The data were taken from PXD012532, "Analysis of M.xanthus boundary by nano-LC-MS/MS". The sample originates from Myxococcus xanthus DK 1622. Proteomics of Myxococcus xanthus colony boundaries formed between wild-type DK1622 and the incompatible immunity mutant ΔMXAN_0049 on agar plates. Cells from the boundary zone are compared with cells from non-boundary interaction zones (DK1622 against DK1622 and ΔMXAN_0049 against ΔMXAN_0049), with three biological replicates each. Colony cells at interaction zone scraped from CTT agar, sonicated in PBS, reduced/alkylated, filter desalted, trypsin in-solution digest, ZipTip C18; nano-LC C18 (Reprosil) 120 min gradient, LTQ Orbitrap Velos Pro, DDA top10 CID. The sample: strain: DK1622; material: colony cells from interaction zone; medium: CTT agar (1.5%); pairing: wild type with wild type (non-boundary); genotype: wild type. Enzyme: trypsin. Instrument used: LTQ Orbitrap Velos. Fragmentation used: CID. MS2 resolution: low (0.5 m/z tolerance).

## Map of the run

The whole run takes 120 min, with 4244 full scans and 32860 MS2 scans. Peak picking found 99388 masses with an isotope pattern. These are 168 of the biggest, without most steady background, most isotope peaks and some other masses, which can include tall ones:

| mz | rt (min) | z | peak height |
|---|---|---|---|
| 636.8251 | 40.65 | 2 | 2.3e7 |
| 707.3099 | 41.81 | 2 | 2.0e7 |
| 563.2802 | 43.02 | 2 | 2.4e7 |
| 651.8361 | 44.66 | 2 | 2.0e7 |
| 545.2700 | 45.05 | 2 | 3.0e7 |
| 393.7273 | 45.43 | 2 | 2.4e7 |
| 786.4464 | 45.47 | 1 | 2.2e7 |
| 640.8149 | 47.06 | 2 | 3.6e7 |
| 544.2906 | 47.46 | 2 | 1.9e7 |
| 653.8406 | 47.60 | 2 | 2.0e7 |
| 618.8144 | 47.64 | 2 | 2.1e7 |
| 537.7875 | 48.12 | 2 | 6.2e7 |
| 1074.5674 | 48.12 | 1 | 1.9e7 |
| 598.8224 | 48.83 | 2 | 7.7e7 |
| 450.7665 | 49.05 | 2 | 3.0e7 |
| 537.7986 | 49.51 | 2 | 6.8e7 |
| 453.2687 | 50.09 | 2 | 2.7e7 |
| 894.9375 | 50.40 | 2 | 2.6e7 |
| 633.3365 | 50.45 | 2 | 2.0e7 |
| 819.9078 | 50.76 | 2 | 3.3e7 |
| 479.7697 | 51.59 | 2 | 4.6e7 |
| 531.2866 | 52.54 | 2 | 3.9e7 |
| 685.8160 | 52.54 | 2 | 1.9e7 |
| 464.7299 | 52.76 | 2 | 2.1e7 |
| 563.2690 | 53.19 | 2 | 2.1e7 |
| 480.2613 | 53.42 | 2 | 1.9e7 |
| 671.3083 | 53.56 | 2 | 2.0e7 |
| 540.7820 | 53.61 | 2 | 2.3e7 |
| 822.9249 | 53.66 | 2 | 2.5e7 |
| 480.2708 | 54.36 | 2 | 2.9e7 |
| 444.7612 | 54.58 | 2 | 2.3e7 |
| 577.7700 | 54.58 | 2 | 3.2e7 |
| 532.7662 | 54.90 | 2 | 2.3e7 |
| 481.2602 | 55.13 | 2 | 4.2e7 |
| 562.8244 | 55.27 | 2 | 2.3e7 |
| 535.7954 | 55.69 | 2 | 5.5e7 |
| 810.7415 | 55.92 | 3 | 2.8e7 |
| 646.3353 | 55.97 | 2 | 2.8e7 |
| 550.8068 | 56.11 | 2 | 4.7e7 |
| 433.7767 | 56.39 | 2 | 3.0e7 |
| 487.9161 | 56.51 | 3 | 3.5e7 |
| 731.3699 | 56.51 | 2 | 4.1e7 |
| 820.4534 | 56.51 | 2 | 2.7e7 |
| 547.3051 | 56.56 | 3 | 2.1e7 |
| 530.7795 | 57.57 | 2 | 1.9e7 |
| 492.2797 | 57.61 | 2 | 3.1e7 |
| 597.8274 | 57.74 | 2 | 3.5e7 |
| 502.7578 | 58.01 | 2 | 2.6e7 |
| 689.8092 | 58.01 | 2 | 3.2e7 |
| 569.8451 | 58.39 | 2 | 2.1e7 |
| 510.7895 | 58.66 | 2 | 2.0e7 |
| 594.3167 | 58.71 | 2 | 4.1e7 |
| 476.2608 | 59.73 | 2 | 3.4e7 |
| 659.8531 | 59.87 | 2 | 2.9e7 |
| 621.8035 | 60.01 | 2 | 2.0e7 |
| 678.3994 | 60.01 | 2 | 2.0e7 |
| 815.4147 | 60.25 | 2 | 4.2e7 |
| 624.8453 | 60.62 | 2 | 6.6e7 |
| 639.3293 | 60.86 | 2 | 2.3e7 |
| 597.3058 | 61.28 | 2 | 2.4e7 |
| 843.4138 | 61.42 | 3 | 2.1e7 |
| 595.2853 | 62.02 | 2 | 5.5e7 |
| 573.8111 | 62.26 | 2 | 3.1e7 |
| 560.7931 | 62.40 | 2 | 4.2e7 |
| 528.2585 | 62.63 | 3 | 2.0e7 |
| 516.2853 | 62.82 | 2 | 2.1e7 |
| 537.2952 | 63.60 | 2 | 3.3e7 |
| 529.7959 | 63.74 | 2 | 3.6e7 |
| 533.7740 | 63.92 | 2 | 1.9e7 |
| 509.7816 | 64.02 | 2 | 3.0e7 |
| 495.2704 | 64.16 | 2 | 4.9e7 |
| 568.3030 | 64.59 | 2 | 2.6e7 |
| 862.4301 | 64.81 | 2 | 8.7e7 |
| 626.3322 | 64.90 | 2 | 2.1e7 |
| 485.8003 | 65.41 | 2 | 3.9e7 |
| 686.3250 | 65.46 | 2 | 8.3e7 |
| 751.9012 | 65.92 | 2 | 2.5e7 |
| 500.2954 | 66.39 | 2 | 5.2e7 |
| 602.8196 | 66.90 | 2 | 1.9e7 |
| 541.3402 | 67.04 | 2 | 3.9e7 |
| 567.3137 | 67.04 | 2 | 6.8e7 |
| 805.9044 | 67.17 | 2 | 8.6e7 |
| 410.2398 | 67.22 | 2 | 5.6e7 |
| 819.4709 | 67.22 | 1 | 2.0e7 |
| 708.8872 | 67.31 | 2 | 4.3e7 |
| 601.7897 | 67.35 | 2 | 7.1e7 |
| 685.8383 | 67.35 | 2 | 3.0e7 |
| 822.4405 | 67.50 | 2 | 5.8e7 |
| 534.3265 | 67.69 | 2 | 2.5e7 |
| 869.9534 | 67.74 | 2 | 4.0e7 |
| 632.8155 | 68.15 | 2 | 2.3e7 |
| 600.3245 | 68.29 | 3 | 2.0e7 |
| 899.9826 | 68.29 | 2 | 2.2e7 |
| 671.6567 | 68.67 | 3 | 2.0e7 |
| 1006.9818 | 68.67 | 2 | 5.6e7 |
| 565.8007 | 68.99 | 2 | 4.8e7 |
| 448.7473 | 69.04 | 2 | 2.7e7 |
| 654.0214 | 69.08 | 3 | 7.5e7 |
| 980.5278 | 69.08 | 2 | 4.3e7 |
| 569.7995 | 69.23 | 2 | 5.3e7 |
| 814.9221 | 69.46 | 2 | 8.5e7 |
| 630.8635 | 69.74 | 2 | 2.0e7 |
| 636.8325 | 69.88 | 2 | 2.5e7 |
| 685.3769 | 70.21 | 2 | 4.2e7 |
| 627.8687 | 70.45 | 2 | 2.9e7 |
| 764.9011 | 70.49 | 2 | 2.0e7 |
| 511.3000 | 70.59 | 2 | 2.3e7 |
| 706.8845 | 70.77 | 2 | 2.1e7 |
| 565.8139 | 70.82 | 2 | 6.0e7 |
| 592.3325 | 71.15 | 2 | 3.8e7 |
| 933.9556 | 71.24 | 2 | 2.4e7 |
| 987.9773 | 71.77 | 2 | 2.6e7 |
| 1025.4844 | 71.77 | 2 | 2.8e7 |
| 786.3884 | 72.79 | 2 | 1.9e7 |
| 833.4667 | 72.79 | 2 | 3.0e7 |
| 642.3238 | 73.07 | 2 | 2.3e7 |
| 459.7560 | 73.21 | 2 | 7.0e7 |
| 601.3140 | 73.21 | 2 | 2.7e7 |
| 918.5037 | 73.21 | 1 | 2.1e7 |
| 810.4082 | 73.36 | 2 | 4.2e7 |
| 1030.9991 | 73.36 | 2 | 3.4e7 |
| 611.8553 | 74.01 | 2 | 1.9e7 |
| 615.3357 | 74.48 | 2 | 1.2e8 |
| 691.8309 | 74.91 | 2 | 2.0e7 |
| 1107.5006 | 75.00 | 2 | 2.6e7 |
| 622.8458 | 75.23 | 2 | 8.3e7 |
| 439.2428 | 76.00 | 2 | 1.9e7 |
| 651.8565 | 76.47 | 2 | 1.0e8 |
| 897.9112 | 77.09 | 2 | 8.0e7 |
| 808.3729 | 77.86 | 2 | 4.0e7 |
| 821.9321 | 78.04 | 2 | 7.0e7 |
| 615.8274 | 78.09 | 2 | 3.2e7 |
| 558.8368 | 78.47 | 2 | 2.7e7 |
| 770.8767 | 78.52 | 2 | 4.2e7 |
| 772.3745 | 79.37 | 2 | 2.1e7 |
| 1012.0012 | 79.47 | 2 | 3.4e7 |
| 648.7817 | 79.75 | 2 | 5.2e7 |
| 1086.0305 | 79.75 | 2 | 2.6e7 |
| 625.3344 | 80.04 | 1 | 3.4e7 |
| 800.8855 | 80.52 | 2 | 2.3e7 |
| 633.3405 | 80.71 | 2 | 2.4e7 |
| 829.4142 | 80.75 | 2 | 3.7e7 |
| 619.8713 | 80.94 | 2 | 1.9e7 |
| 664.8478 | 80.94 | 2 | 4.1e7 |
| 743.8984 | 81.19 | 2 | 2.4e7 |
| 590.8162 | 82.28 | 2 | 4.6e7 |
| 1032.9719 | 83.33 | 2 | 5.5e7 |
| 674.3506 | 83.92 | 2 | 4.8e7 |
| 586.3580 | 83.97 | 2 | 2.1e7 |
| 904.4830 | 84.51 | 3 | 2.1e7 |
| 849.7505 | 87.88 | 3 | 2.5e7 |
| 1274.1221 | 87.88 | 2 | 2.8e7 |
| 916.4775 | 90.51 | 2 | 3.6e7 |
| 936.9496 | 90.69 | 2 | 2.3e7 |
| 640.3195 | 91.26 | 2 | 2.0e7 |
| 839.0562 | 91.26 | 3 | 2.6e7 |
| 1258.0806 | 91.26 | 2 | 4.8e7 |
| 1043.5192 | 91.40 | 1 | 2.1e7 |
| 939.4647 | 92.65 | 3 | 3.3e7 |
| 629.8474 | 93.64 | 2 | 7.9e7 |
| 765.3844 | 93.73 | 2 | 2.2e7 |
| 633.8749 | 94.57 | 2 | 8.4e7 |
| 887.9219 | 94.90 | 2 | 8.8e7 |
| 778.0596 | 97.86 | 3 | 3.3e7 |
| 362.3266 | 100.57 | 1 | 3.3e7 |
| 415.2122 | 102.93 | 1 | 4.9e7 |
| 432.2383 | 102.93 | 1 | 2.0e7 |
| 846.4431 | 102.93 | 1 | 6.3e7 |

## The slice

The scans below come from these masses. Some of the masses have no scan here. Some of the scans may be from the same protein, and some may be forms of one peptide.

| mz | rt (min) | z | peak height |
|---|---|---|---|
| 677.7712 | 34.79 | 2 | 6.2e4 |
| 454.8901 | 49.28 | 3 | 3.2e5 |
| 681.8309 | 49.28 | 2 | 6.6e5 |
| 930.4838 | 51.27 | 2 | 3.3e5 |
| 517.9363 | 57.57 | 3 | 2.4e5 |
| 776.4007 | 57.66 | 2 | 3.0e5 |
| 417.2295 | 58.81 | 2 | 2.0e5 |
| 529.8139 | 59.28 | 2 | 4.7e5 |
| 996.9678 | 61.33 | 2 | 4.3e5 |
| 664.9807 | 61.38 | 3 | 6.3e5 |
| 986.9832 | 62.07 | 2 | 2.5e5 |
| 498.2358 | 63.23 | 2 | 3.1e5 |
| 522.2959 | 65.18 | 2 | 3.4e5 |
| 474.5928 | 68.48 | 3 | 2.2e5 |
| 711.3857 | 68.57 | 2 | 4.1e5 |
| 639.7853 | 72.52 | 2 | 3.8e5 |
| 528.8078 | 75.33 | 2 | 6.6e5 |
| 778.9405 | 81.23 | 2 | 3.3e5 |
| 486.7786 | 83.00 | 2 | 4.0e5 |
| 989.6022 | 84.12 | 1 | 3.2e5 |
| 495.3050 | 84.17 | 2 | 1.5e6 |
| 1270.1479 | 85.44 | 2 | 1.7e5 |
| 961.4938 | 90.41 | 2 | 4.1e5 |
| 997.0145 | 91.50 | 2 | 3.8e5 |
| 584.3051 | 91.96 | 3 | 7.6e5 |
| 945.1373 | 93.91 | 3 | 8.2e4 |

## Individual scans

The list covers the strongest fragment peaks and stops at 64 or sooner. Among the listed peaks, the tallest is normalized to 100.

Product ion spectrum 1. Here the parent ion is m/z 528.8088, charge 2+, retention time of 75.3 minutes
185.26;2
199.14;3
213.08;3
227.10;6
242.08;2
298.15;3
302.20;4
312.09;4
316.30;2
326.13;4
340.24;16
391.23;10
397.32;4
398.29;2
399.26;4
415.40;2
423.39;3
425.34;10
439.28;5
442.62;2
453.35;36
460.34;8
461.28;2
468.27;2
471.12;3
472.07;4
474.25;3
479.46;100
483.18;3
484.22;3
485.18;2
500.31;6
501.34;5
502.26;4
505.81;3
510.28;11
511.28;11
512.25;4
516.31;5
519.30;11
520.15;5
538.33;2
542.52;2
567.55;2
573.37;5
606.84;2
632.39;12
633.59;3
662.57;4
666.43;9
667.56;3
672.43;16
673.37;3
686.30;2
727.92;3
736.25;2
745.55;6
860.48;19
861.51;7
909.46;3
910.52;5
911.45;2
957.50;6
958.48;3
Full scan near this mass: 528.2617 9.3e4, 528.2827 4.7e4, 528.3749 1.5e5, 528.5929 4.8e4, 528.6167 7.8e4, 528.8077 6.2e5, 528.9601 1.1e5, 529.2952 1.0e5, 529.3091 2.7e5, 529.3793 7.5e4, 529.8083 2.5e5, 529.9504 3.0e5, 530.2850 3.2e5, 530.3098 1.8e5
Explained peaks: 391.23 y3, 519.30 y4, 632.39 y5, 860.48 y7, 957.50 y8, 479.46 y8++, 312.09 b3, 425.34 b4, 538.33 b5, 666.43 b6, 910.52 b8, 510.28 a5, 633.59 y5 13C, 667.56 b6 13C, 861.51 y7 13C, 911.45 b8 13C, 958.48 y8 13C
Peptide call: VPDLIQPFK (confident, 99%)
Source protein: Lipoprotein (MXAN_5228, Q1D1U3)

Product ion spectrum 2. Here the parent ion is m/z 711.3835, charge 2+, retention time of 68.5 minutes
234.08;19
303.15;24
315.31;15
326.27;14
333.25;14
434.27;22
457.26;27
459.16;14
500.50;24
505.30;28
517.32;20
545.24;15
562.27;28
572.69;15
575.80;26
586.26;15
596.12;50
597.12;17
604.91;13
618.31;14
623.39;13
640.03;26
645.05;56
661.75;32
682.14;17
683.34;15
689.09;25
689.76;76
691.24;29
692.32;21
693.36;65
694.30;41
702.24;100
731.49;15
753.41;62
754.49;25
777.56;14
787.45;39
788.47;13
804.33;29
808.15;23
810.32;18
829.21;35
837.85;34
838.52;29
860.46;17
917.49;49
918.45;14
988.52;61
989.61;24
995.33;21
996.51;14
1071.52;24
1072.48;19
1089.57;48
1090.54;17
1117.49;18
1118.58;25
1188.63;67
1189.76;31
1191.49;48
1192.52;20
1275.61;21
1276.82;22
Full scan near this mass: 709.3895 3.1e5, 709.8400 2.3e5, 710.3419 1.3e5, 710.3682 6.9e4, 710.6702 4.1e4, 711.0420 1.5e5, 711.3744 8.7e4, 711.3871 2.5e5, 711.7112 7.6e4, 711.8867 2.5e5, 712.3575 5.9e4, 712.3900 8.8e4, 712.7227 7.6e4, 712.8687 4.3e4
Explained peaks: 234.08 y2, 333.25 y3, 434.27 y4, 505.30 y5, 618.31 y6, 731.49 y7, 860.46 y8, 1118.58 y10, 562.27 b4, 691.24 b5, 804.33 b6, 917.49 b7, 988.52 b8, 1089.57 b9, 1188.63 b10, 1275.61 b11, 545.24 b4-NH3, 1071.52 b9-H2O, 702.24 prec-H2O++, 918.45 b7 13C, 1072.48 b9-H2O 13C, 1090.54 b9 13C, 1189.76 b10 13C
Peptide call: FREEELLATVSK (confident, 99%)
Source protein: acyl-CoA oxidase (MXAN_6432, Q1CYG7)

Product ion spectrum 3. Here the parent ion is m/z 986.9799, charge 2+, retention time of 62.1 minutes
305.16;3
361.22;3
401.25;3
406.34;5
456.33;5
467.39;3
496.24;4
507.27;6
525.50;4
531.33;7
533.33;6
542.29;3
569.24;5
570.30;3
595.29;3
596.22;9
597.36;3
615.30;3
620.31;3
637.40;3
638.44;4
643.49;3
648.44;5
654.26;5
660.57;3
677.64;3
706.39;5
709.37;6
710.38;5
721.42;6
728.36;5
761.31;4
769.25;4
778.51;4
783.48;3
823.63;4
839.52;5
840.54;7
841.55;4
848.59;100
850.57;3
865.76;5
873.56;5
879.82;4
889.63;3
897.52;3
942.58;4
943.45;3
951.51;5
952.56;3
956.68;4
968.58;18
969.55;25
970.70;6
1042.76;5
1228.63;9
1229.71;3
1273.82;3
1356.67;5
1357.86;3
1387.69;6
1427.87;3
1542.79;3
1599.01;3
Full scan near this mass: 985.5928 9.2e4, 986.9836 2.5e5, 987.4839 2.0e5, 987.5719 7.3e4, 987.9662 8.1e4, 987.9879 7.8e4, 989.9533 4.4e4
Explained peaks: 406.34 y4, 507.27 y5, 620.31 y6, 778.51 y8, 1228.63 y12, 1356.67 y13, 728.36 b7-NH3, 305.16 a3, 1229.71 y12 13C, 1357.86 y13 13C
Peptide call: FGQVNAQGEYTSAITGDSK (leaning, 80%); another sequence or form (doubtful, 20%)
Source protein: acyl-CoA oxidase (MXAN_6432, Q1CYG7), if the peptide is right

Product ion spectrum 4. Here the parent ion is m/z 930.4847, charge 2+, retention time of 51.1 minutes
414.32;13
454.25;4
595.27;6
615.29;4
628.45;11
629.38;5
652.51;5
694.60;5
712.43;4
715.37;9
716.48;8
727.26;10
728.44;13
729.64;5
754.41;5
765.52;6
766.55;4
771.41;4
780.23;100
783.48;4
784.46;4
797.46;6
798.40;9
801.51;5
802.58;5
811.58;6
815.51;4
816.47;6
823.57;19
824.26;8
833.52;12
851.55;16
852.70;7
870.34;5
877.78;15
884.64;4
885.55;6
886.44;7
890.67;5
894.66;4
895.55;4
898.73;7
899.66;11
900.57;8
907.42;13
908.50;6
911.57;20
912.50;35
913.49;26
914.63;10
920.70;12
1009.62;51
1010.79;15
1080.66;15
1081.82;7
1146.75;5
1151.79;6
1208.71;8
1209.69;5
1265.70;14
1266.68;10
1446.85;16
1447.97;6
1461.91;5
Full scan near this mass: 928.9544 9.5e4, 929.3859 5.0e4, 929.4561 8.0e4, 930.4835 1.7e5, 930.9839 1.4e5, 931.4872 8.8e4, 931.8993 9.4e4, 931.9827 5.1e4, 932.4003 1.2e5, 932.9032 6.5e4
Explained peaks: 414.32 y4, 754.41 y7, 811.58 y8, 912.50 y9, 1009.62 y10, 1080.66 y11, 1151.79 y12, 1208.71 y13, 1265.70 y14, 1461.91 y16, 780.23 y17++, 595.27 b6, 652.51 b7, 851.55 b10, 1446.85 b16, 833.52 b10-H2O, 823.57 y18++ or a10, 852.70 b10 13C, 913.49 y9 13C, 1010.79 y10 13C, 1081.82 y11 13C, 1209.69 y13 13C, 1266.68 y14 13C, 1447.97 b16 13C
Peptide call: LTSPPVGGAAPTGPQDPAAR (confident, 99%)
Source protein: Uncharacterized protein (MXAN_7390, Q1CVS6)

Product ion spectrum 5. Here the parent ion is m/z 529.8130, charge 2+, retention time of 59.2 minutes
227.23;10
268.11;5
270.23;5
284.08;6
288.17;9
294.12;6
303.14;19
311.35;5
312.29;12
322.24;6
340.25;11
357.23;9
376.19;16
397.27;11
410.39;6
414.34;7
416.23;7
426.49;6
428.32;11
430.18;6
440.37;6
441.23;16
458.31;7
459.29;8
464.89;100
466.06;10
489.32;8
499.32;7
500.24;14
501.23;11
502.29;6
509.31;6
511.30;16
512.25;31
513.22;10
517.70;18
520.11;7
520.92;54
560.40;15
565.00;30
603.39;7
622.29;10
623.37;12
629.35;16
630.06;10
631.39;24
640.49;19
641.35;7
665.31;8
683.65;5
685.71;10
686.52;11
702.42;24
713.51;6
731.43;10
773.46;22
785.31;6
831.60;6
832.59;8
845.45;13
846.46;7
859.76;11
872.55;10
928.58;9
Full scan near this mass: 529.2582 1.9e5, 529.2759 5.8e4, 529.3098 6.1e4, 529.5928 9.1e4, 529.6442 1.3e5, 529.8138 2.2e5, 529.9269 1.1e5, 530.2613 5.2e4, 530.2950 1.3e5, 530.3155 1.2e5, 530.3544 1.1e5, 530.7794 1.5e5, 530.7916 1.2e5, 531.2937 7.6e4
Explained peaks: 376.19 y4, 489.32 y5, 560.40 y6, 631.39 y7, 702.42 y8, 773.46 y9, 872.55 y10, 357.23 b4, 428.32 b5, 499.32 b6, 268.11 b3-H2O, 410.39 b5-H2O, 665.31 b8-H2O, 520.92 prec-H2O++
Peptide call: VSVAAAALSAAK (confident, 99%)
Source protein: acyl-CoA oxidase (MXAN_6432, Q1CYG7)

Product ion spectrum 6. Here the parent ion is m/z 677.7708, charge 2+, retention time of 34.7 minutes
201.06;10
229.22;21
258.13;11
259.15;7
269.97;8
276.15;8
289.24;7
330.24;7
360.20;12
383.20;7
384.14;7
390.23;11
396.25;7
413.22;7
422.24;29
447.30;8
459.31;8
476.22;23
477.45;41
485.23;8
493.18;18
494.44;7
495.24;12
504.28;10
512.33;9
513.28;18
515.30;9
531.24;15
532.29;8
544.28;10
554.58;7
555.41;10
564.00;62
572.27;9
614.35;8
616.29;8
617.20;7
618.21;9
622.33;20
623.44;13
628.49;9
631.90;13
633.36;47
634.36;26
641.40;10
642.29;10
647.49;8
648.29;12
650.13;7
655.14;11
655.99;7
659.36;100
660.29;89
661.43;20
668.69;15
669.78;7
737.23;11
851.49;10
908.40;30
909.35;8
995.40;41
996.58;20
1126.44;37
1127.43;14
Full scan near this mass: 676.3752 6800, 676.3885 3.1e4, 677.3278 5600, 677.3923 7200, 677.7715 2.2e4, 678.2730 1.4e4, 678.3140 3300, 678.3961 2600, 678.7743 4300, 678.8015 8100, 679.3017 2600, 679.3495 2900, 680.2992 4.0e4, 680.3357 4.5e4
Explained peaks: 422.24 y3, 493.18 y4, 622.33 y5, 737.23 y6, 851.49 y7, 908.40 y8, 995.40 y9, 1126.44 y10, 564.00 y10++, 628.49 y11++, 229.22 b2, 360.20 b3, 447.30 b4, 504.28 b5, 618.21 b6, 201.06 a2, 476.22 a5 or y4-NH3, 668.69 prec-H2O++, 909.35 y8 13C, 996.58 y9 13C, 1127.43 y10 13C
Peptide call: VEMSGNDEASC[+57.0215]R (confident, 99%)
Source protein: Lipoprotein (MXAN_5228, Q1D1U3)

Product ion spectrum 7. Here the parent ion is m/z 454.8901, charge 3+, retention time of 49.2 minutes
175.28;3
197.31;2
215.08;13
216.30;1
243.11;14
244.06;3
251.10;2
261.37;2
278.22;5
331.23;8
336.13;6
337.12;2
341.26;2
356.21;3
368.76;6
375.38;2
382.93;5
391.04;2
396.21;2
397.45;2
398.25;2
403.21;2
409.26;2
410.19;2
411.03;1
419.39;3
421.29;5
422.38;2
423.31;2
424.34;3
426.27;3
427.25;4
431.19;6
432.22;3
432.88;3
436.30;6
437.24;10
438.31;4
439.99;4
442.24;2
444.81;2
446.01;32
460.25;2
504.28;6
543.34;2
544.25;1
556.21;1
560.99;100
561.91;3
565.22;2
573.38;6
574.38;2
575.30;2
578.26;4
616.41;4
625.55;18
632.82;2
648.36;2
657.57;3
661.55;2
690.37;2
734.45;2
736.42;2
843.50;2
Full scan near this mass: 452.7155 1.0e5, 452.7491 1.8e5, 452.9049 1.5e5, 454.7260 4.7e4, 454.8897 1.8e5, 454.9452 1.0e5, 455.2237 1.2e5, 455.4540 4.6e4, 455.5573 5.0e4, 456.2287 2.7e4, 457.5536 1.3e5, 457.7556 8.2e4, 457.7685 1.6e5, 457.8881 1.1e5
Explained peaks: 278.22 y2, 504.28 y8++, 560.99 y9++, 625.55 y10++, 243.11 b2, 356.21 b3, 543.34 b9++, 215.08 a2
Peptide call: LELEADREEMK (confident, 99%)
Source protein: Bifunctional purine biosynthesis protein PurH (purH, Q1D898)

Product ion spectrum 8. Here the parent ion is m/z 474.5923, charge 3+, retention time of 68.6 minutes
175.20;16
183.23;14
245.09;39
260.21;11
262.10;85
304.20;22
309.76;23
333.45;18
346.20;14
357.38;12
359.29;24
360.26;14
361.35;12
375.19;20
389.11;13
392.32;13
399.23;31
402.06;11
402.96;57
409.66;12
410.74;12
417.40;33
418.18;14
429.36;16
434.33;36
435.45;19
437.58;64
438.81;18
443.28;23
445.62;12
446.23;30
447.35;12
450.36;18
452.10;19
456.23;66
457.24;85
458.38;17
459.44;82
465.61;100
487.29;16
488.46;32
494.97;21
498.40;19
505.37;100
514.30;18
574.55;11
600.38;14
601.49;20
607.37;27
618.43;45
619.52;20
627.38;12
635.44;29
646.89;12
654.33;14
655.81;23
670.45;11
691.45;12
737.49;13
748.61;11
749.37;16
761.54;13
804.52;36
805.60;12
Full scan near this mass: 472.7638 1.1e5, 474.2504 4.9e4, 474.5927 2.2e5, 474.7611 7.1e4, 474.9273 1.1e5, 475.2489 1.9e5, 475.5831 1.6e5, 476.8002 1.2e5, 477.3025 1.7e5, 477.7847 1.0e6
Same neutral mass as scan 2, in a different charge state and at about the same time. Shared peaks include scan 2's b5, b6, y4, y5 and y6.
Explained peaks: 434.33 y4, 505.37 y5, 618.43 y6, 309.76 y6++, 304.20 b2, 691.45 b5, 346.20 b5++, 804.52 b6, 402.96 b6++, 459.44 b7++, 494.97 b8++, 619.52 y6 13C, 805.60 b6 13C
Peptide call: FREEELLATVSK (confident, 99%)
Source protein: acyl-CoA oxidase (MXAN_6432, Q1CYG7)

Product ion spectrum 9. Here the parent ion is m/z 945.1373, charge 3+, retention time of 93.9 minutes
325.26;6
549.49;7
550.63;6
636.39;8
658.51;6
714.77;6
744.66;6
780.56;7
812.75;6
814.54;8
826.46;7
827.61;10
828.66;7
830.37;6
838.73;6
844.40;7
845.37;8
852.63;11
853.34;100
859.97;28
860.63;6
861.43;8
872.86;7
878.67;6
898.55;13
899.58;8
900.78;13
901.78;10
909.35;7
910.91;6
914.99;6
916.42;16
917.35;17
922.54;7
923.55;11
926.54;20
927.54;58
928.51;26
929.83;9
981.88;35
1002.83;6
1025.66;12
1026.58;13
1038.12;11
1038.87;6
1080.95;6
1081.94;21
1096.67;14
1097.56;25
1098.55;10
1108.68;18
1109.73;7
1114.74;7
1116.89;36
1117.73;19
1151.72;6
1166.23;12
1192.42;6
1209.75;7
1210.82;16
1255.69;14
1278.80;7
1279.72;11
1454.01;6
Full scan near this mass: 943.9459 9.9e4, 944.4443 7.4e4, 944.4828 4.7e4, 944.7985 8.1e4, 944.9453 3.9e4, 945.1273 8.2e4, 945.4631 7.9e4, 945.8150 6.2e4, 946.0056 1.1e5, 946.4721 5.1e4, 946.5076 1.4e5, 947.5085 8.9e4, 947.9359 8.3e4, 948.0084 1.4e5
Explained peaks: 859.97 y16++, 916.42 y17++, 1080.95 y20++, 1116.89 y21++, 1166.23 y22++, 1278.80 y24++, 1114.74 b10, 714.77 b13++, 1096.67 b10-H2O, 1097.56 b10-NH3, 1098.55 b10-NH3 13C
Peptide call: YLPQVASLELPGC[+57.0215]FAMSELGHGSNVR isolated at M+1 (fairly confident, 90%)
Source protein: acyl-CoA oxidase (MXAN_6432, Q1CYG7)

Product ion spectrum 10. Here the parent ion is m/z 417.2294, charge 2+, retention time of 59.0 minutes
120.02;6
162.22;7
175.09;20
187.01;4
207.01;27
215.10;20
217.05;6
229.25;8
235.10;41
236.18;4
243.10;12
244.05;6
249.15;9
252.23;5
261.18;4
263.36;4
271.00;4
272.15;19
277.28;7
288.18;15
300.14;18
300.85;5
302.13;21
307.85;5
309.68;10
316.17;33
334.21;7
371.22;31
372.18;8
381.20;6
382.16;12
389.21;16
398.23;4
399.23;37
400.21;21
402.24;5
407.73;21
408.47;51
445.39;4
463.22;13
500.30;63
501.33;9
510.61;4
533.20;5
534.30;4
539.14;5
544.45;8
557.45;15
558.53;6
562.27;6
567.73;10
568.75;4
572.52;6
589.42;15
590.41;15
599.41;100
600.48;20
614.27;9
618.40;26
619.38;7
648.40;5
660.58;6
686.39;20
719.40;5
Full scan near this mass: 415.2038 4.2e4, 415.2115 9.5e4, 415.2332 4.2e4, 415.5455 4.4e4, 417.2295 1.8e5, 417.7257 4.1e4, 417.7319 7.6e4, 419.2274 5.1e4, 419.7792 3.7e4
Explained peaks: 175.09 y1, 272.15 y2, 371.22 y3, 500.30 y4, 599.41 y5, 300.14 y5++, 686.39 y6, 235.10 b2, 334.21 b3, 463.22 b4, 562.27 b5, 217.05 b2-H2O, 316.17 b3-H2O, 207.01 a2, 408.47 prec-H2O++, 372.18 y3 13C, 501.33 y4 13C, 600.48 y5 13C
Peptide call: FSVEVPR (confident, 99%)
Source protein: Uncharacterized protein (MXAN_3234, Q1D7E0)

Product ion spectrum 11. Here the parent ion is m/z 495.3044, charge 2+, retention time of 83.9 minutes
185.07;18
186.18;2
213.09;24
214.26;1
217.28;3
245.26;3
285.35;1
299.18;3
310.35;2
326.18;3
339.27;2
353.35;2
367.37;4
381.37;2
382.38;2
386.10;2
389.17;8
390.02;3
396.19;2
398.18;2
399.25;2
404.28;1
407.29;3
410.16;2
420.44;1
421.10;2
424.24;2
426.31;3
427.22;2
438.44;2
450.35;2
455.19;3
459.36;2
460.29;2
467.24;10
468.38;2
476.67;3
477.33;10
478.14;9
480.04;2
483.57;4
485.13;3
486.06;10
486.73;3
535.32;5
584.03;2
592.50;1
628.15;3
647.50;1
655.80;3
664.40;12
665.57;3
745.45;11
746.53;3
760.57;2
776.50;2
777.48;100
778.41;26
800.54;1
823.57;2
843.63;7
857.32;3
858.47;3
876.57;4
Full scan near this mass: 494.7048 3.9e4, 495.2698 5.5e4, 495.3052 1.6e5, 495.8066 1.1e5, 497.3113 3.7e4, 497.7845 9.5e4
Explained peaks: 407.29 y3, 535.32 y4, 664.40 y5, 777.48 y6, 876.57 y7, 213.09 b2, 326.18 b3, 455.19 b4, 843.63 b7, 858.47 y7-H2O, 185.07 a2, 486.06 prec-H2O++, 665.57 y5 13C, 778.41 y6 13C
Peptide call: LVLEQFLK (confident, 99%)
Source protein: acyl-CoA oxidase (MXAN_6432, Q1CYG7)

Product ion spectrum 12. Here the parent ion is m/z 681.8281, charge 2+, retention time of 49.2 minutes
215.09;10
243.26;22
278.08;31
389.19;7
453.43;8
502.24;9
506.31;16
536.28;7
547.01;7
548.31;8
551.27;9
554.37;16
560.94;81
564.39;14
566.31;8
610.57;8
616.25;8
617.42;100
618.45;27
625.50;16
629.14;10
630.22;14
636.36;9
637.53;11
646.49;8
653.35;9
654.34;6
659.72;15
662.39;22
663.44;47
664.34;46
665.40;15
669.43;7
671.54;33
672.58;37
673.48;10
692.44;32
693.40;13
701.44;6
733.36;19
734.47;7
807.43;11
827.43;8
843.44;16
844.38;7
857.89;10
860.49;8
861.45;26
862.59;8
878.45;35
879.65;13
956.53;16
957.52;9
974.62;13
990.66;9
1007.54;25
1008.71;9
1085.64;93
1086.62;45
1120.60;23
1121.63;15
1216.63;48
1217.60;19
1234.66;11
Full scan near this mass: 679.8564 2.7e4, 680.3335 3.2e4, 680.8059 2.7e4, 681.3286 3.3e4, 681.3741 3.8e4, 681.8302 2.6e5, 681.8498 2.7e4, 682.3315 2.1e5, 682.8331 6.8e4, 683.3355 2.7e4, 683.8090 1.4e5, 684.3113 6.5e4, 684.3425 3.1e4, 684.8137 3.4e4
Same neutral mass as scan 7, in a different charge state and at about the same time. The peaks in common include scan 7's b2, y2, y9++ and y10++.
Explained peaks: 278.08 y2, 536.28 y4, 692.44 y5, 807.43 y6, 878.45 y7, 1007.54 y8, 1120.60 y9, 560.94 y9++, 625.50 y10++, 243.26 b2, 671.54 b6, 827.43 b7, 956.53 b8, 1085.64 b9, 1216.63 b10, 389.19 y3-H2O, 860.49 y7-H2O, 861.45 y7-NH3, 653.35 b6-H2O, 215.09 a2, 672.58 prec-H2O++, 693.40 y5 13C, 862.59 y7-NH3 13C, 957.52 b8 13C, 1008.71 y8 13C, 1086.62 b9 13C, 1121.63 y9 13C, 1217.60 b10 13C
Peptide call: LELEADREEMK (confident, 99%)
Source protein: Bifunctional purine biosynthesis protein PurH (purH, Q1D898)

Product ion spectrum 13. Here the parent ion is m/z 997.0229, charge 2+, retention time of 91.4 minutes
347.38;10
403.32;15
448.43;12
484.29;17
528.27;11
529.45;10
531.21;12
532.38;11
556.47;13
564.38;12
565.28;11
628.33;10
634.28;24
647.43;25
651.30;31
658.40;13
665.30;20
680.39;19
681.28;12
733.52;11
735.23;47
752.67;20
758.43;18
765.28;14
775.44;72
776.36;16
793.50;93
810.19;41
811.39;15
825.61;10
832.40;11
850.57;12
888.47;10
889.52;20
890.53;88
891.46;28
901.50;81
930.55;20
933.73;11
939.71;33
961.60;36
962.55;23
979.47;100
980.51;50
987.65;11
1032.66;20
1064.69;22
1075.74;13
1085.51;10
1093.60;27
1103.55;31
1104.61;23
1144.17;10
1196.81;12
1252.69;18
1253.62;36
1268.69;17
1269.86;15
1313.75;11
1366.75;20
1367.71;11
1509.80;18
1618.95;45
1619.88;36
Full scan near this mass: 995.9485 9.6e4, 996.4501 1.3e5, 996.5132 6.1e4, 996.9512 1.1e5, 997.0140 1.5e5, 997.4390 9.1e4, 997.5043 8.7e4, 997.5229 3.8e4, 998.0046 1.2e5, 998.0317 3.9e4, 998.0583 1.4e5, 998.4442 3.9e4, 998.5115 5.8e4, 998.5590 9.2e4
Explained peaks: 680.39 y7, 793.50 y8, 890.53 y9, 961.60 y10, 1032.66 y11, 1618.95 y16, 810.19 y16++, 1103.55 b11, 1313.75 b13, 939.71 b19++, 1085.51 b11-H2O, 891.46 y9 13C, 962.55 y10 13C, 1104.61 b11 13C, 1619.88 y16 13C
Peptide call: AFGVPDTC[+57.0215]LAAPIGLGHLSP (fairly confident, 85%); another sequence or form (doubtful, 15%)
Source protein: acyl-CoA oxidase (MXAN_6432, Q1CYG7)

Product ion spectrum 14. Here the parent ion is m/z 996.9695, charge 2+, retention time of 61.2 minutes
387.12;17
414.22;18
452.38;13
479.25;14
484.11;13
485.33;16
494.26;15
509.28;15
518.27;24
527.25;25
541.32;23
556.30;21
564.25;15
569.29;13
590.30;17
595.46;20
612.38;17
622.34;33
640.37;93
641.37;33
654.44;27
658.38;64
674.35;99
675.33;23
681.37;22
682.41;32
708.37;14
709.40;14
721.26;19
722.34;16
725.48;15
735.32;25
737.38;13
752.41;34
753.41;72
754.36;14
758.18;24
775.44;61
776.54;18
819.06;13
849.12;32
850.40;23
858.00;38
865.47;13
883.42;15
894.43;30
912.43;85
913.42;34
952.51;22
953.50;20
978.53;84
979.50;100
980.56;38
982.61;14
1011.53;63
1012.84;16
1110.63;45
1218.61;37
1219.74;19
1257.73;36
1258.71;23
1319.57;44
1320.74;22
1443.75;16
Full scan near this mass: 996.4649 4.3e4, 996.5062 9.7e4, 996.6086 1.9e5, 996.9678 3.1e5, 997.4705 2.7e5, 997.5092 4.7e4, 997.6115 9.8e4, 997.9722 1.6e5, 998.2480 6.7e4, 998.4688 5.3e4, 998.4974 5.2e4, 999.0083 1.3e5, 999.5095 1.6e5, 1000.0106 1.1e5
Explained peaks: 674.35 y6, 775.44 y7, 912.43 y8, 1011.53 y9, 1110.63 y10, 1257.73 y11, 1443.75 y13, 758.18 y14++, 858.00 y16++, 479.25 b4, 883.42 b8, 1218.61 b11, 1319.57 b12, 708.37 a7, 675.33 y6 13C, 776.54 y7 13C, 913.42 y8 13C, 1219.74 b11 13C, 1258.71 y11 13C, 1320.74 b12 13C
Peptide call: YDAEAGEFVVHTPTETAR (confident, 99%)
Source protein: acyl-CoA oxidase (MXAN_6432, Q1CYG7)

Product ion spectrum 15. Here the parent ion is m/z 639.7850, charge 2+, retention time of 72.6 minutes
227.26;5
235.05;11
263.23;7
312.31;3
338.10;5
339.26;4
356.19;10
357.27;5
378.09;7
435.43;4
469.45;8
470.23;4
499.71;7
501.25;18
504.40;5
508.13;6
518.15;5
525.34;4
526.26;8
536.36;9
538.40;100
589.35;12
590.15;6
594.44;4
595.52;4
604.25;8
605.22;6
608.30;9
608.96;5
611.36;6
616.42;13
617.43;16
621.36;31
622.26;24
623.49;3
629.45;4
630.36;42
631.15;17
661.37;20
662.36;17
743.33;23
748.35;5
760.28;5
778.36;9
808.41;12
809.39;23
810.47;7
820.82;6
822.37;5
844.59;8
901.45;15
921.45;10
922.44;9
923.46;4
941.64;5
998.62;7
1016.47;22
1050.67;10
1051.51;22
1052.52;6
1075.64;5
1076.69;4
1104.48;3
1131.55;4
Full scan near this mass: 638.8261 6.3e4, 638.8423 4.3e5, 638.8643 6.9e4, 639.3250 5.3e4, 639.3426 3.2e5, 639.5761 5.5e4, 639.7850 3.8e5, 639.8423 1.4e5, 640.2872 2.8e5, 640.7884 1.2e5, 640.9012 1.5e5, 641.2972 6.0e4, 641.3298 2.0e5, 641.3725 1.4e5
Explained peaks: 338.10 y2, 501.25 y3, 630.36 y4, 743.33 y5, 844.59 y6, 901.45 y7, 1016.47 y8, 263.23 b2, 378.09 b3, 778.36 b7, 1104.48 b9, 518.15 b5-H2O, 760.28 b7-H2O, 235.05 a2
Peptide call: DFDGTLEYYR (confident, 99%)
Source protein: Uncharacterized protein (MXAN_2674, Q1D8Y2)

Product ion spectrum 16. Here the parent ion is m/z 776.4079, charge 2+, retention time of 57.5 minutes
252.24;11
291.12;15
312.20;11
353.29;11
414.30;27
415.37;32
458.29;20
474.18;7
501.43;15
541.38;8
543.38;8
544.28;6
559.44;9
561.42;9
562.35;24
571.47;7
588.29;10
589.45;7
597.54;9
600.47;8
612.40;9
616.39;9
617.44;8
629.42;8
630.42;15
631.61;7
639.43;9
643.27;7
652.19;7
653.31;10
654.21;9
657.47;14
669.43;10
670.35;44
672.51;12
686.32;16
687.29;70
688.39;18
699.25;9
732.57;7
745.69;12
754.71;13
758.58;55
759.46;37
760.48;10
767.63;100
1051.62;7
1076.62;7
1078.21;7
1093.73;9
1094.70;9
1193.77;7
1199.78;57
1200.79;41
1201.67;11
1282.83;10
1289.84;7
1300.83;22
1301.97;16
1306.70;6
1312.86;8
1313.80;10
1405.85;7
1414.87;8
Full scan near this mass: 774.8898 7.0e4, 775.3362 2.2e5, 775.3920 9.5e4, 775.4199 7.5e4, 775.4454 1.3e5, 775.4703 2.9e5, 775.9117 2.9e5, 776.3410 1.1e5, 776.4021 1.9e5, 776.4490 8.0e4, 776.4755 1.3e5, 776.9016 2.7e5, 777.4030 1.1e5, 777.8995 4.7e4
Explained peaks: 501.43 y5, 616.39 y6, 1199.78 y12, 600.47 y12++, 1300.83 y13, 1414.87 y14, 252.24 b2, 353.29 b3, 1051.62 b10, 1193.77 b12, 597.54 b12++, 1306.70 b13, 1405.85 b14, 1282.83 y13-H2O, 1289.84 b13-NH3, 639.43 a6, 767.63 prec-H2O++, 1200.79 y12 13C, 1301.97 y13 13C
Peptide call: HNTPC[+57.0215]GVAVDAALVK (fairly confident, 90%)
Source protein: Bifunctional purine biosynthesis protein PurH (purH, Q1D898)

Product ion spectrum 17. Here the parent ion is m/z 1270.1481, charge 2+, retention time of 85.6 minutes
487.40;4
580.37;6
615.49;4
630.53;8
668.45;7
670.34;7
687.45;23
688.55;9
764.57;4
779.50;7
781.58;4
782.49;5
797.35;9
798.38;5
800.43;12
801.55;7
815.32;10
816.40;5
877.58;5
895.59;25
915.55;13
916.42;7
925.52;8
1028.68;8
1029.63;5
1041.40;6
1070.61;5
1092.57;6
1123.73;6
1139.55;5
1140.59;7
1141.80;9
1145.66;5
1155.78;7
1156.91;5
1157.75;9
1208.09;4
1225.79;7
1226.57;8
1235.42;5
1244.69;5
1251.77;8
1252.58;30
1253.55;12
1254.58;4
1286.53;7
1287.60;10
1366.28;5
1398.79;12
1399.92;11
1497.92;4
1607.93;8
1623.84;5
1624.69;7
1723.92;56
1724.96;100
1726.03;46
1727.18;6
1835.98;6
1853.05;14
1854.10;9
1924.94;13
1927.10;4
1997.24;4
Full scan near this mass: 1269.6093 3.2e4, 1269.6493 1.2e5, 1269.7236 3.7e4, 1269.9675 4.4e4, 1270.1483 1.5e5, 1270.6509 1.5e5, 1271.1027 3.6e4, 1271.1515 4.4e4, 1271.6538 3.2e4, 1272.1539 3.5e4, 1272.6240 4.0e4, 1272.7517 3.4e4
Explained peaks: 630.53 y6, 687.45 y7, 800.43 y8, 915.55 y9, 1028.68 y10, 1398.79 y13, 1497.92 y14, 1723.92 y16, 1853.05 y17, 487.40 b5, 615.49 b7, 815.32 b9, 1041.40 b11, 1140.59 b12, 1623.84 b16, 670.34 y7-NH3, 782.49 y8-H2O, 1139.55 y11-NH3, 1835.98 y17-NH3, 668.45 b8-H2O, 797.35 b9-H2O, 895.59 b10-NH3, 1123.73 b12-NH3, 688.55 y7 13C, 801.55 y8 13C, 816.40 b9 13C, 916.42 y9 13C, 1029.63 y10 13C, 1399.92 y13 13C, 1854.10 y17 13C
Peptide call: QTVASGAAEPEVIEQIDIGGPAMVR isolated at M+1 (tentative, 55%); QTVASGAAEPEVIEQ[+0.9840]IDIGGPAMVR (doubtful, 35%); another sequence or form (doubtful, 10%)
The extra dalton could be deamidation or an isotope peak.
Source protein: Bifunctional purine biosynthesis protein PurH (purH, Q1D898)

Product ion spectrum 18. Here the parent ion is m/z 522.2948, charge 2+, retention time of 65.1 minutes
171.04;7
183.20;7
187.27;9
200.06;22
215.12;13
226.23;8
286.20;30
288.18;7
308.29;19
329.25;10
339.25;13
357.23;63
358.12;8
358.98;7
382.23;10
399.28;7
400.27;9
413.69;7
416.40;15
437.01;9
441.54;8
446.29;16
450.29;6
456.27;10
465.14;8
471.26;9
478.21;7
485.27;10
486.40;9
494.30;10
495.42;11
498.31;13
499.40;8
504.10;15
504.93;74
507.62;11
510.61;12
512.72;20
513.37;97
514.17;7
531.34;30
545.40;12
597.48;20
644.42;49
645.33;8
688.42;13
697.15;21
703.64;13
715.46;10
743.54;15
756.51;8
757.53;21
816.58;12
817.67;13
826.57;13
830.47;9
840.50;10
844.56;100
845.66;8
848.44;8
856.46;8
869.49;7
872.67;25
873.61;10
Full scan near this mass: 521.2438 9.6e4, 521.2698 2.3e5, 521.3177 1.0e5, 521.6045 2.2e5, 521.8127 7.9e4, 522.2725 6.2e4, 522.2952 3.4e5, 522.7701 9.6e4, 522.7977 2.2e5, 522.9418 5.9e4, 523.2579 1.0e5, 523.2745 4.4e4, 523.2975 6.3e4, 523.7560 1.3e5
Explained peaks: 288.18 y2, 416.40 y3, 531.34 y4, 644.42 y5, 757.53 y6, 844.56 y7, 200.06 b2, 400.27 b4, 756.51 b7, 869.49 b8, 399.28 y3-NH3, 826.57 y7-H2O, 183.20 b2-NH3, 382.23 b4-H2O, 495.42 b5-H2O, 645.33 y5 13C, 845.66 y7 13C
Peptide call: AQSLIDQLR (confident, 99%)
Source protein: Uncharacterized protein (MXAN_3234, Q1D7E0)

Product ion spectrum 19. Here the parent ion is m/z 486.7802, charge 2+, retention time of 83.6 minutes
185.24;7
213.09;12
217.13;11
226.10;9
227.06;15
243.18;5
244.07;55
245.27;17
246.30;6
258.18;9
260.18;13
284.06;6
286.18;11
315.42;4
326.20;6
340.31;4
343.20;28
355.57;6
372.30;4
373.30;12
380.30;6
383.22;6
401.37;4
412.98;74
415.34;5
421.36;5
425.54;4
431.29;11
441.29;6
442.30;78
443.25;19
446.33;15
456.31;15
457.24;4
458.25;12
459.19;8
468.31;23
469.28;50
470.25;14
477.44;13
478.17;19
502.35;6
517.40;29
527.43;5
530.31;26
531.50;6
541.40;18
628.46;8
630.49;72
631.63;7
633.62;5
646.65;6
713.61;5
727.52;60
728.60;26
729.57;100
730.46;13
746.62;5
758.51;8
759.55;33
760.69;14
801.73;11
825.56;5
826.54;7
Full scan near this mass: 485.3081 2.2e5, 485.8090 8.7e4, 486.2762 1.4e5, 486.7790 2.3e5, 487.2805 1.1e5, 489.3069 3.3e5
Explained peaks: 260.18 y2, 446.33 y3, 517.40 y4, 630.49 y5, 729.57 y6, 244.07 b2, 343.20 b3, 456.31 b4, 527.43 b5, 826.54 b7, 243.18 y2-NH3, 226.10 b2-H2O, 227.06 b2-NH3, 326.20 b3-NH3, 457.24 b4 13C, 631.63 y5 13C, 730.46 y6 13C
Peptide call: DQVLAWLK (confident, 99%)
Source protein: acyl-CoA oxidase (MXAN_6432, Q1CYG7)

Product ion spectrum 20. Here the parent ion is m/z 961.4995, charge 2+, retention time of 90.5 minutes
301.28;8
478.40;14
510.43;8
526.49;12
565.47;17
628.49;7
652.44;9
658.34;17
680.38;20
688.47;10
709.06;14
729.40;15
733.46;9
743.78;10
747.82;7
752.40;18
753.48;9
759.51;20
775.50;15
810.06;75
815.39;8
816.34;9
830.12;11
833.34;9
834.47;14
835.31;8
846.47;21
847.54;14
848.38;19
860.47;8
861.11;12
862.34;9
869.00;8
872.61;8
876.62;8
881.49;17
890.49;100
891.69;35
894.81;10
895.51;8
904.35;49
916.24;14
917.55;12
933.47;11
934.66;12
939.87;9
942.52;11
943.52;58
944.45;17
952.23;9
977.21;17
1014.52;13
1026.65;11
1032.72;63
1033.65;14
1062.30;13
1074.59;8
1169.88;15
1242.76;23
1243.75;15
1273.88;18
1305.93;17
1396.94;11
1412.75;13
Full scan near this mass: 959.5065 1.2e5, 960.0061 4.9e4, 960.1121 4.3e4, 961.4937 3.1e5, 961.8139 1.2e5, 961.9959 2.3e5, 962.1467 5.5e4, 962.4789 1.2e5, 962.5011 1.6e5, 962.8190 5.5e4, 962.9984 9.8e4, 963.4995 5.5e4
Relative to scan 13, this peptide measures about 71.05 Da lighter. Shared peaks include scan 13's y7, y11 and y16++. Moved by the same mass, divided by the ion's charge: scan 13's b13 to 1242.76 (b12 here), b19++ to 904.35 (b18++ here).
Explained peaks: 510.43 y5, 680.38 y7, 1032.72 y11, 1305.93 y13, 810.06 y16++, 1242.76 b12, 1412.75 b14, 904.35 b18++, 775.50 y8-H2O, 759.51 b7-H2O, 943.52 b9-H2O, 1014.52 b10-H2O, 872.61 b8-H2O or y9-H2O, 890.49 b8 or y9, 944.45 b9-H2O 13C, 1033.65 y11 13C, 1243.75 b12 13C
Peptide call: FGVPDTC[+57.0215]LAAPIGLGHLSP (fairly confident, 90%)
Source protein: acyl-CoA oxidase (MXAN_6432, Q1CYG7)

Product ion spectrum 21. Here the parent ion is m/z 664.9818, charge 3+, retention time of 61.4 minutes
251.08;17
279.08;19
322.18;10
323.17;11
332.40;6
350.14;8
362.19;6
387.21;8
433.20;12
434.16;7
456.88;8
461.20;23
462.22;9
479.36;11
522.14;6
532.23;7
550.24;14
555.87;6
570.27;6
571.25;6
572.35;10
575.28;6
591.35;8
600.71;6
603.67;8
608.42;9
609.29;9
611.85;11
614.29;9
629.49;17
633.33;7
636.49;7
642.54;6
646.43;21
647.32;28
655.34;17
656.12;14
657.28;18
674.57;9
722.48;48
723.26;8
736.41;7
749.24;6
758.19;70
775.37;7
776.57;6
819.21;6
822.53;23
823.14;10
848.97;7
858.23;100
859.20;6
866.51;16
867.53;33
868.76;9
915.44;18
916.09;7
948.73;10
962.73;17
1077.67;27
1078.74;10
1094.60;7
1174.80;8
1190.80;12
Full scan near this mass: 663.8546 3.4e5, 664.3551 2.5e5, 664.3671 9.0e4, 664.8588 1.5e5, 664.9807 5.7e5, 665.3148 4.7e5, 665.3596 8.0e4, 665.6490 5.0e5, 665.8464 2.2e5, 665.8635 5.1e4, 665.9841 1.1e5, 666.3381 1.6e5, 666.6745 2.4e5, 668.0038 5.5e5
The same neutral mass as scan 14, at another charge and at about the same time. The peaks in common include that scan's b4, y6, y7, y14++ and y16++.
Explained peaks: 674.57 y6, 775.37 y7, 555.87 y10++, 629.49 y11++, 722.48 y13++, 758.19 y14++, 822.53 y15++, 858.23 y16++, 915.44 y17++, 279.08 b2, 350.14 b3, 479.36 b4, 550.24 b5, 736.41 b7, 657.28 y6-NH3, 848.97 y16-H2O++, 461.20 b4-H2O, 251.08 a2, 322.18 a3, 462.22 b4-H2O 13C
Peptide call: YDAEAGEFVVHTPTETAR (confident, 99%)
Source protein: acyl-CoA oxidase (MXAN_6432, Q1CYG7)

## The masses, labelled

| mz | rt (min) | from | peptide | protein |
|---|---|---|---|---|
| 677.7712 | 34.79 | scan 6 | VEMSGNDEASC[+57.0215]R | Lipoprotein (Q1D1U3) |
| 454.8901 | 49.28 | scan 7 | LELEADREEMK | purH |
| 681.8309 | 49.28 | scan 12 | LELEADREEMK | purH |
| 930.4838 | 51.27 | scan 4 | LTSPPVGGAAPTGPQDPAAR | Uncharacterized protein (Q1CVS6) |
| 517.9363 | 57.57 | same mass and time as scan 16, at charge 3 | HNTPC[+57.0215]GVAVDAALVK | purH |
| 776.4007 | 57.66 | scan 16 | HNTPC[+57.0215]GVAVDAALVK | purH |
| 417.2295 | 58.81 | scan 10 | FSVEVPR | Uncharacterized protein (Q1D7E0) |
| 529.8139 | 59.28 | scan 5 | VSVAAAALSAAK | acyl-CoA oxidase (Q1CYG7) |
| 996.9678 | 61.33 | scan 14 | YDAEAGEFVVHTPTETAR | acyl-CoA oxidase (Q1CYG7) |
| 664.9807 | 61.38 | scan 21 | YDAEAGEFVVHTPTETAR | acyl-CoA oxidase (Q1CYG7) |
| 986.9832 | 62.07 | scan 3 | FGQVNAQGEYTSAITGDSK (uncertain) | acyl-CoA oxidase (Q1CYG7), if the peptide is right |
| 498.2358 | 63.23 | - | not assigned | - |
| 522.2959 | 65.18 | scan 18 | AQSLIDQLR | Uncharacterized protein (Q1D7E0) |
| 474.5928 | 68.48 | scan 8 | FREEELLATVSK | acyl-CoA oxidase (Q1CYG7) |
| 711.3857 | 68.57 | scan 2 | FREEELLATVSK | acyl-CoA oxidase (Q1CYG7) |
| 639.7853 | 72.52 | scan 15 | DFDGTLEYYR | Uncharacterized protein (Q1D8Y2) |
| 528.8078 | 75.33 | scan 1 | VPDLIQPFK | Lipoprotein (Q1D1U3) |
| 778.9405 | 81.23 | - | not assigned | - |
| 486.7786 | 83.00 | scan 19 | DQVLAWLK | acyl-CoA oxidase (Q1CYG7) |
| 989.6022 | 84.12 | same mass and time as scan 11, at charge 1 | LVLEQFLK | acyl-CoA oxidase (Q1CYG7) |
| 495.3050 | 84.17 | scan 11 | LVLEQFLK | acyl-CoA oxidase (Q1CYG7) |
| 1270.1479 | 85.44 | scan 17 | QTVASGAAEPEVIEQIDIGGPAMVR isolated at M+1 (uncertain) | purH |
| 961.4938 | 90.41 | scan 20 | FGVPDTC[+57.0215]LAAPIGLGHLSP | acyl-CoA oxidase (Q1CYG7) |
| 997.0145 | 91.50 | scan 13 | AFGVPDTC[+57.0215]LAAPIGLGHLSP | acyl-CoA oxidase (Q1CYG7) |
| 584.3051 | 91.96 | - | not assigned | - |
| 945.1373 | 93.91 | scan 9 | YLPQVASLELPGC[+57.0215]FAMSELGHGSNVR isolated at M+1 | acyl-CoA oxidase (Q1CYG7) |

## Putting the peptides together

- Scans 1 and 6: 2 peptides of Lipoprotein (MXAN_5228, Q1D1U3). These scans cover residues 235-246 and 252-260 of its 275 residues.
- Scans 2, 5, 8, 9, 11, 13, 14, 19, 20 and 21: 8 peptides of acyl-CoA oxidase (MXAN_6432, Q1CYG7). These scans cover residues 85-92, 158-183, 191-208, 322-333, 521-532, 566-573 and 641-660 of its 660 residues. Scan 3 may belong here too.
- Scans 7, 12, 16 and 17: 3 peptides of Bifunctional purine biosynthesis protein PurH (purH, Q1D898). These scans cover residues 76-86, 105-129 and 273-287 of its 514 residues.
- Scans 10 and 18: 2 peptides of Uncharacterized protein (MXAN_3234, Q1D7E0). These scans cover residues 52-60 and 293-299 of its 322 residues.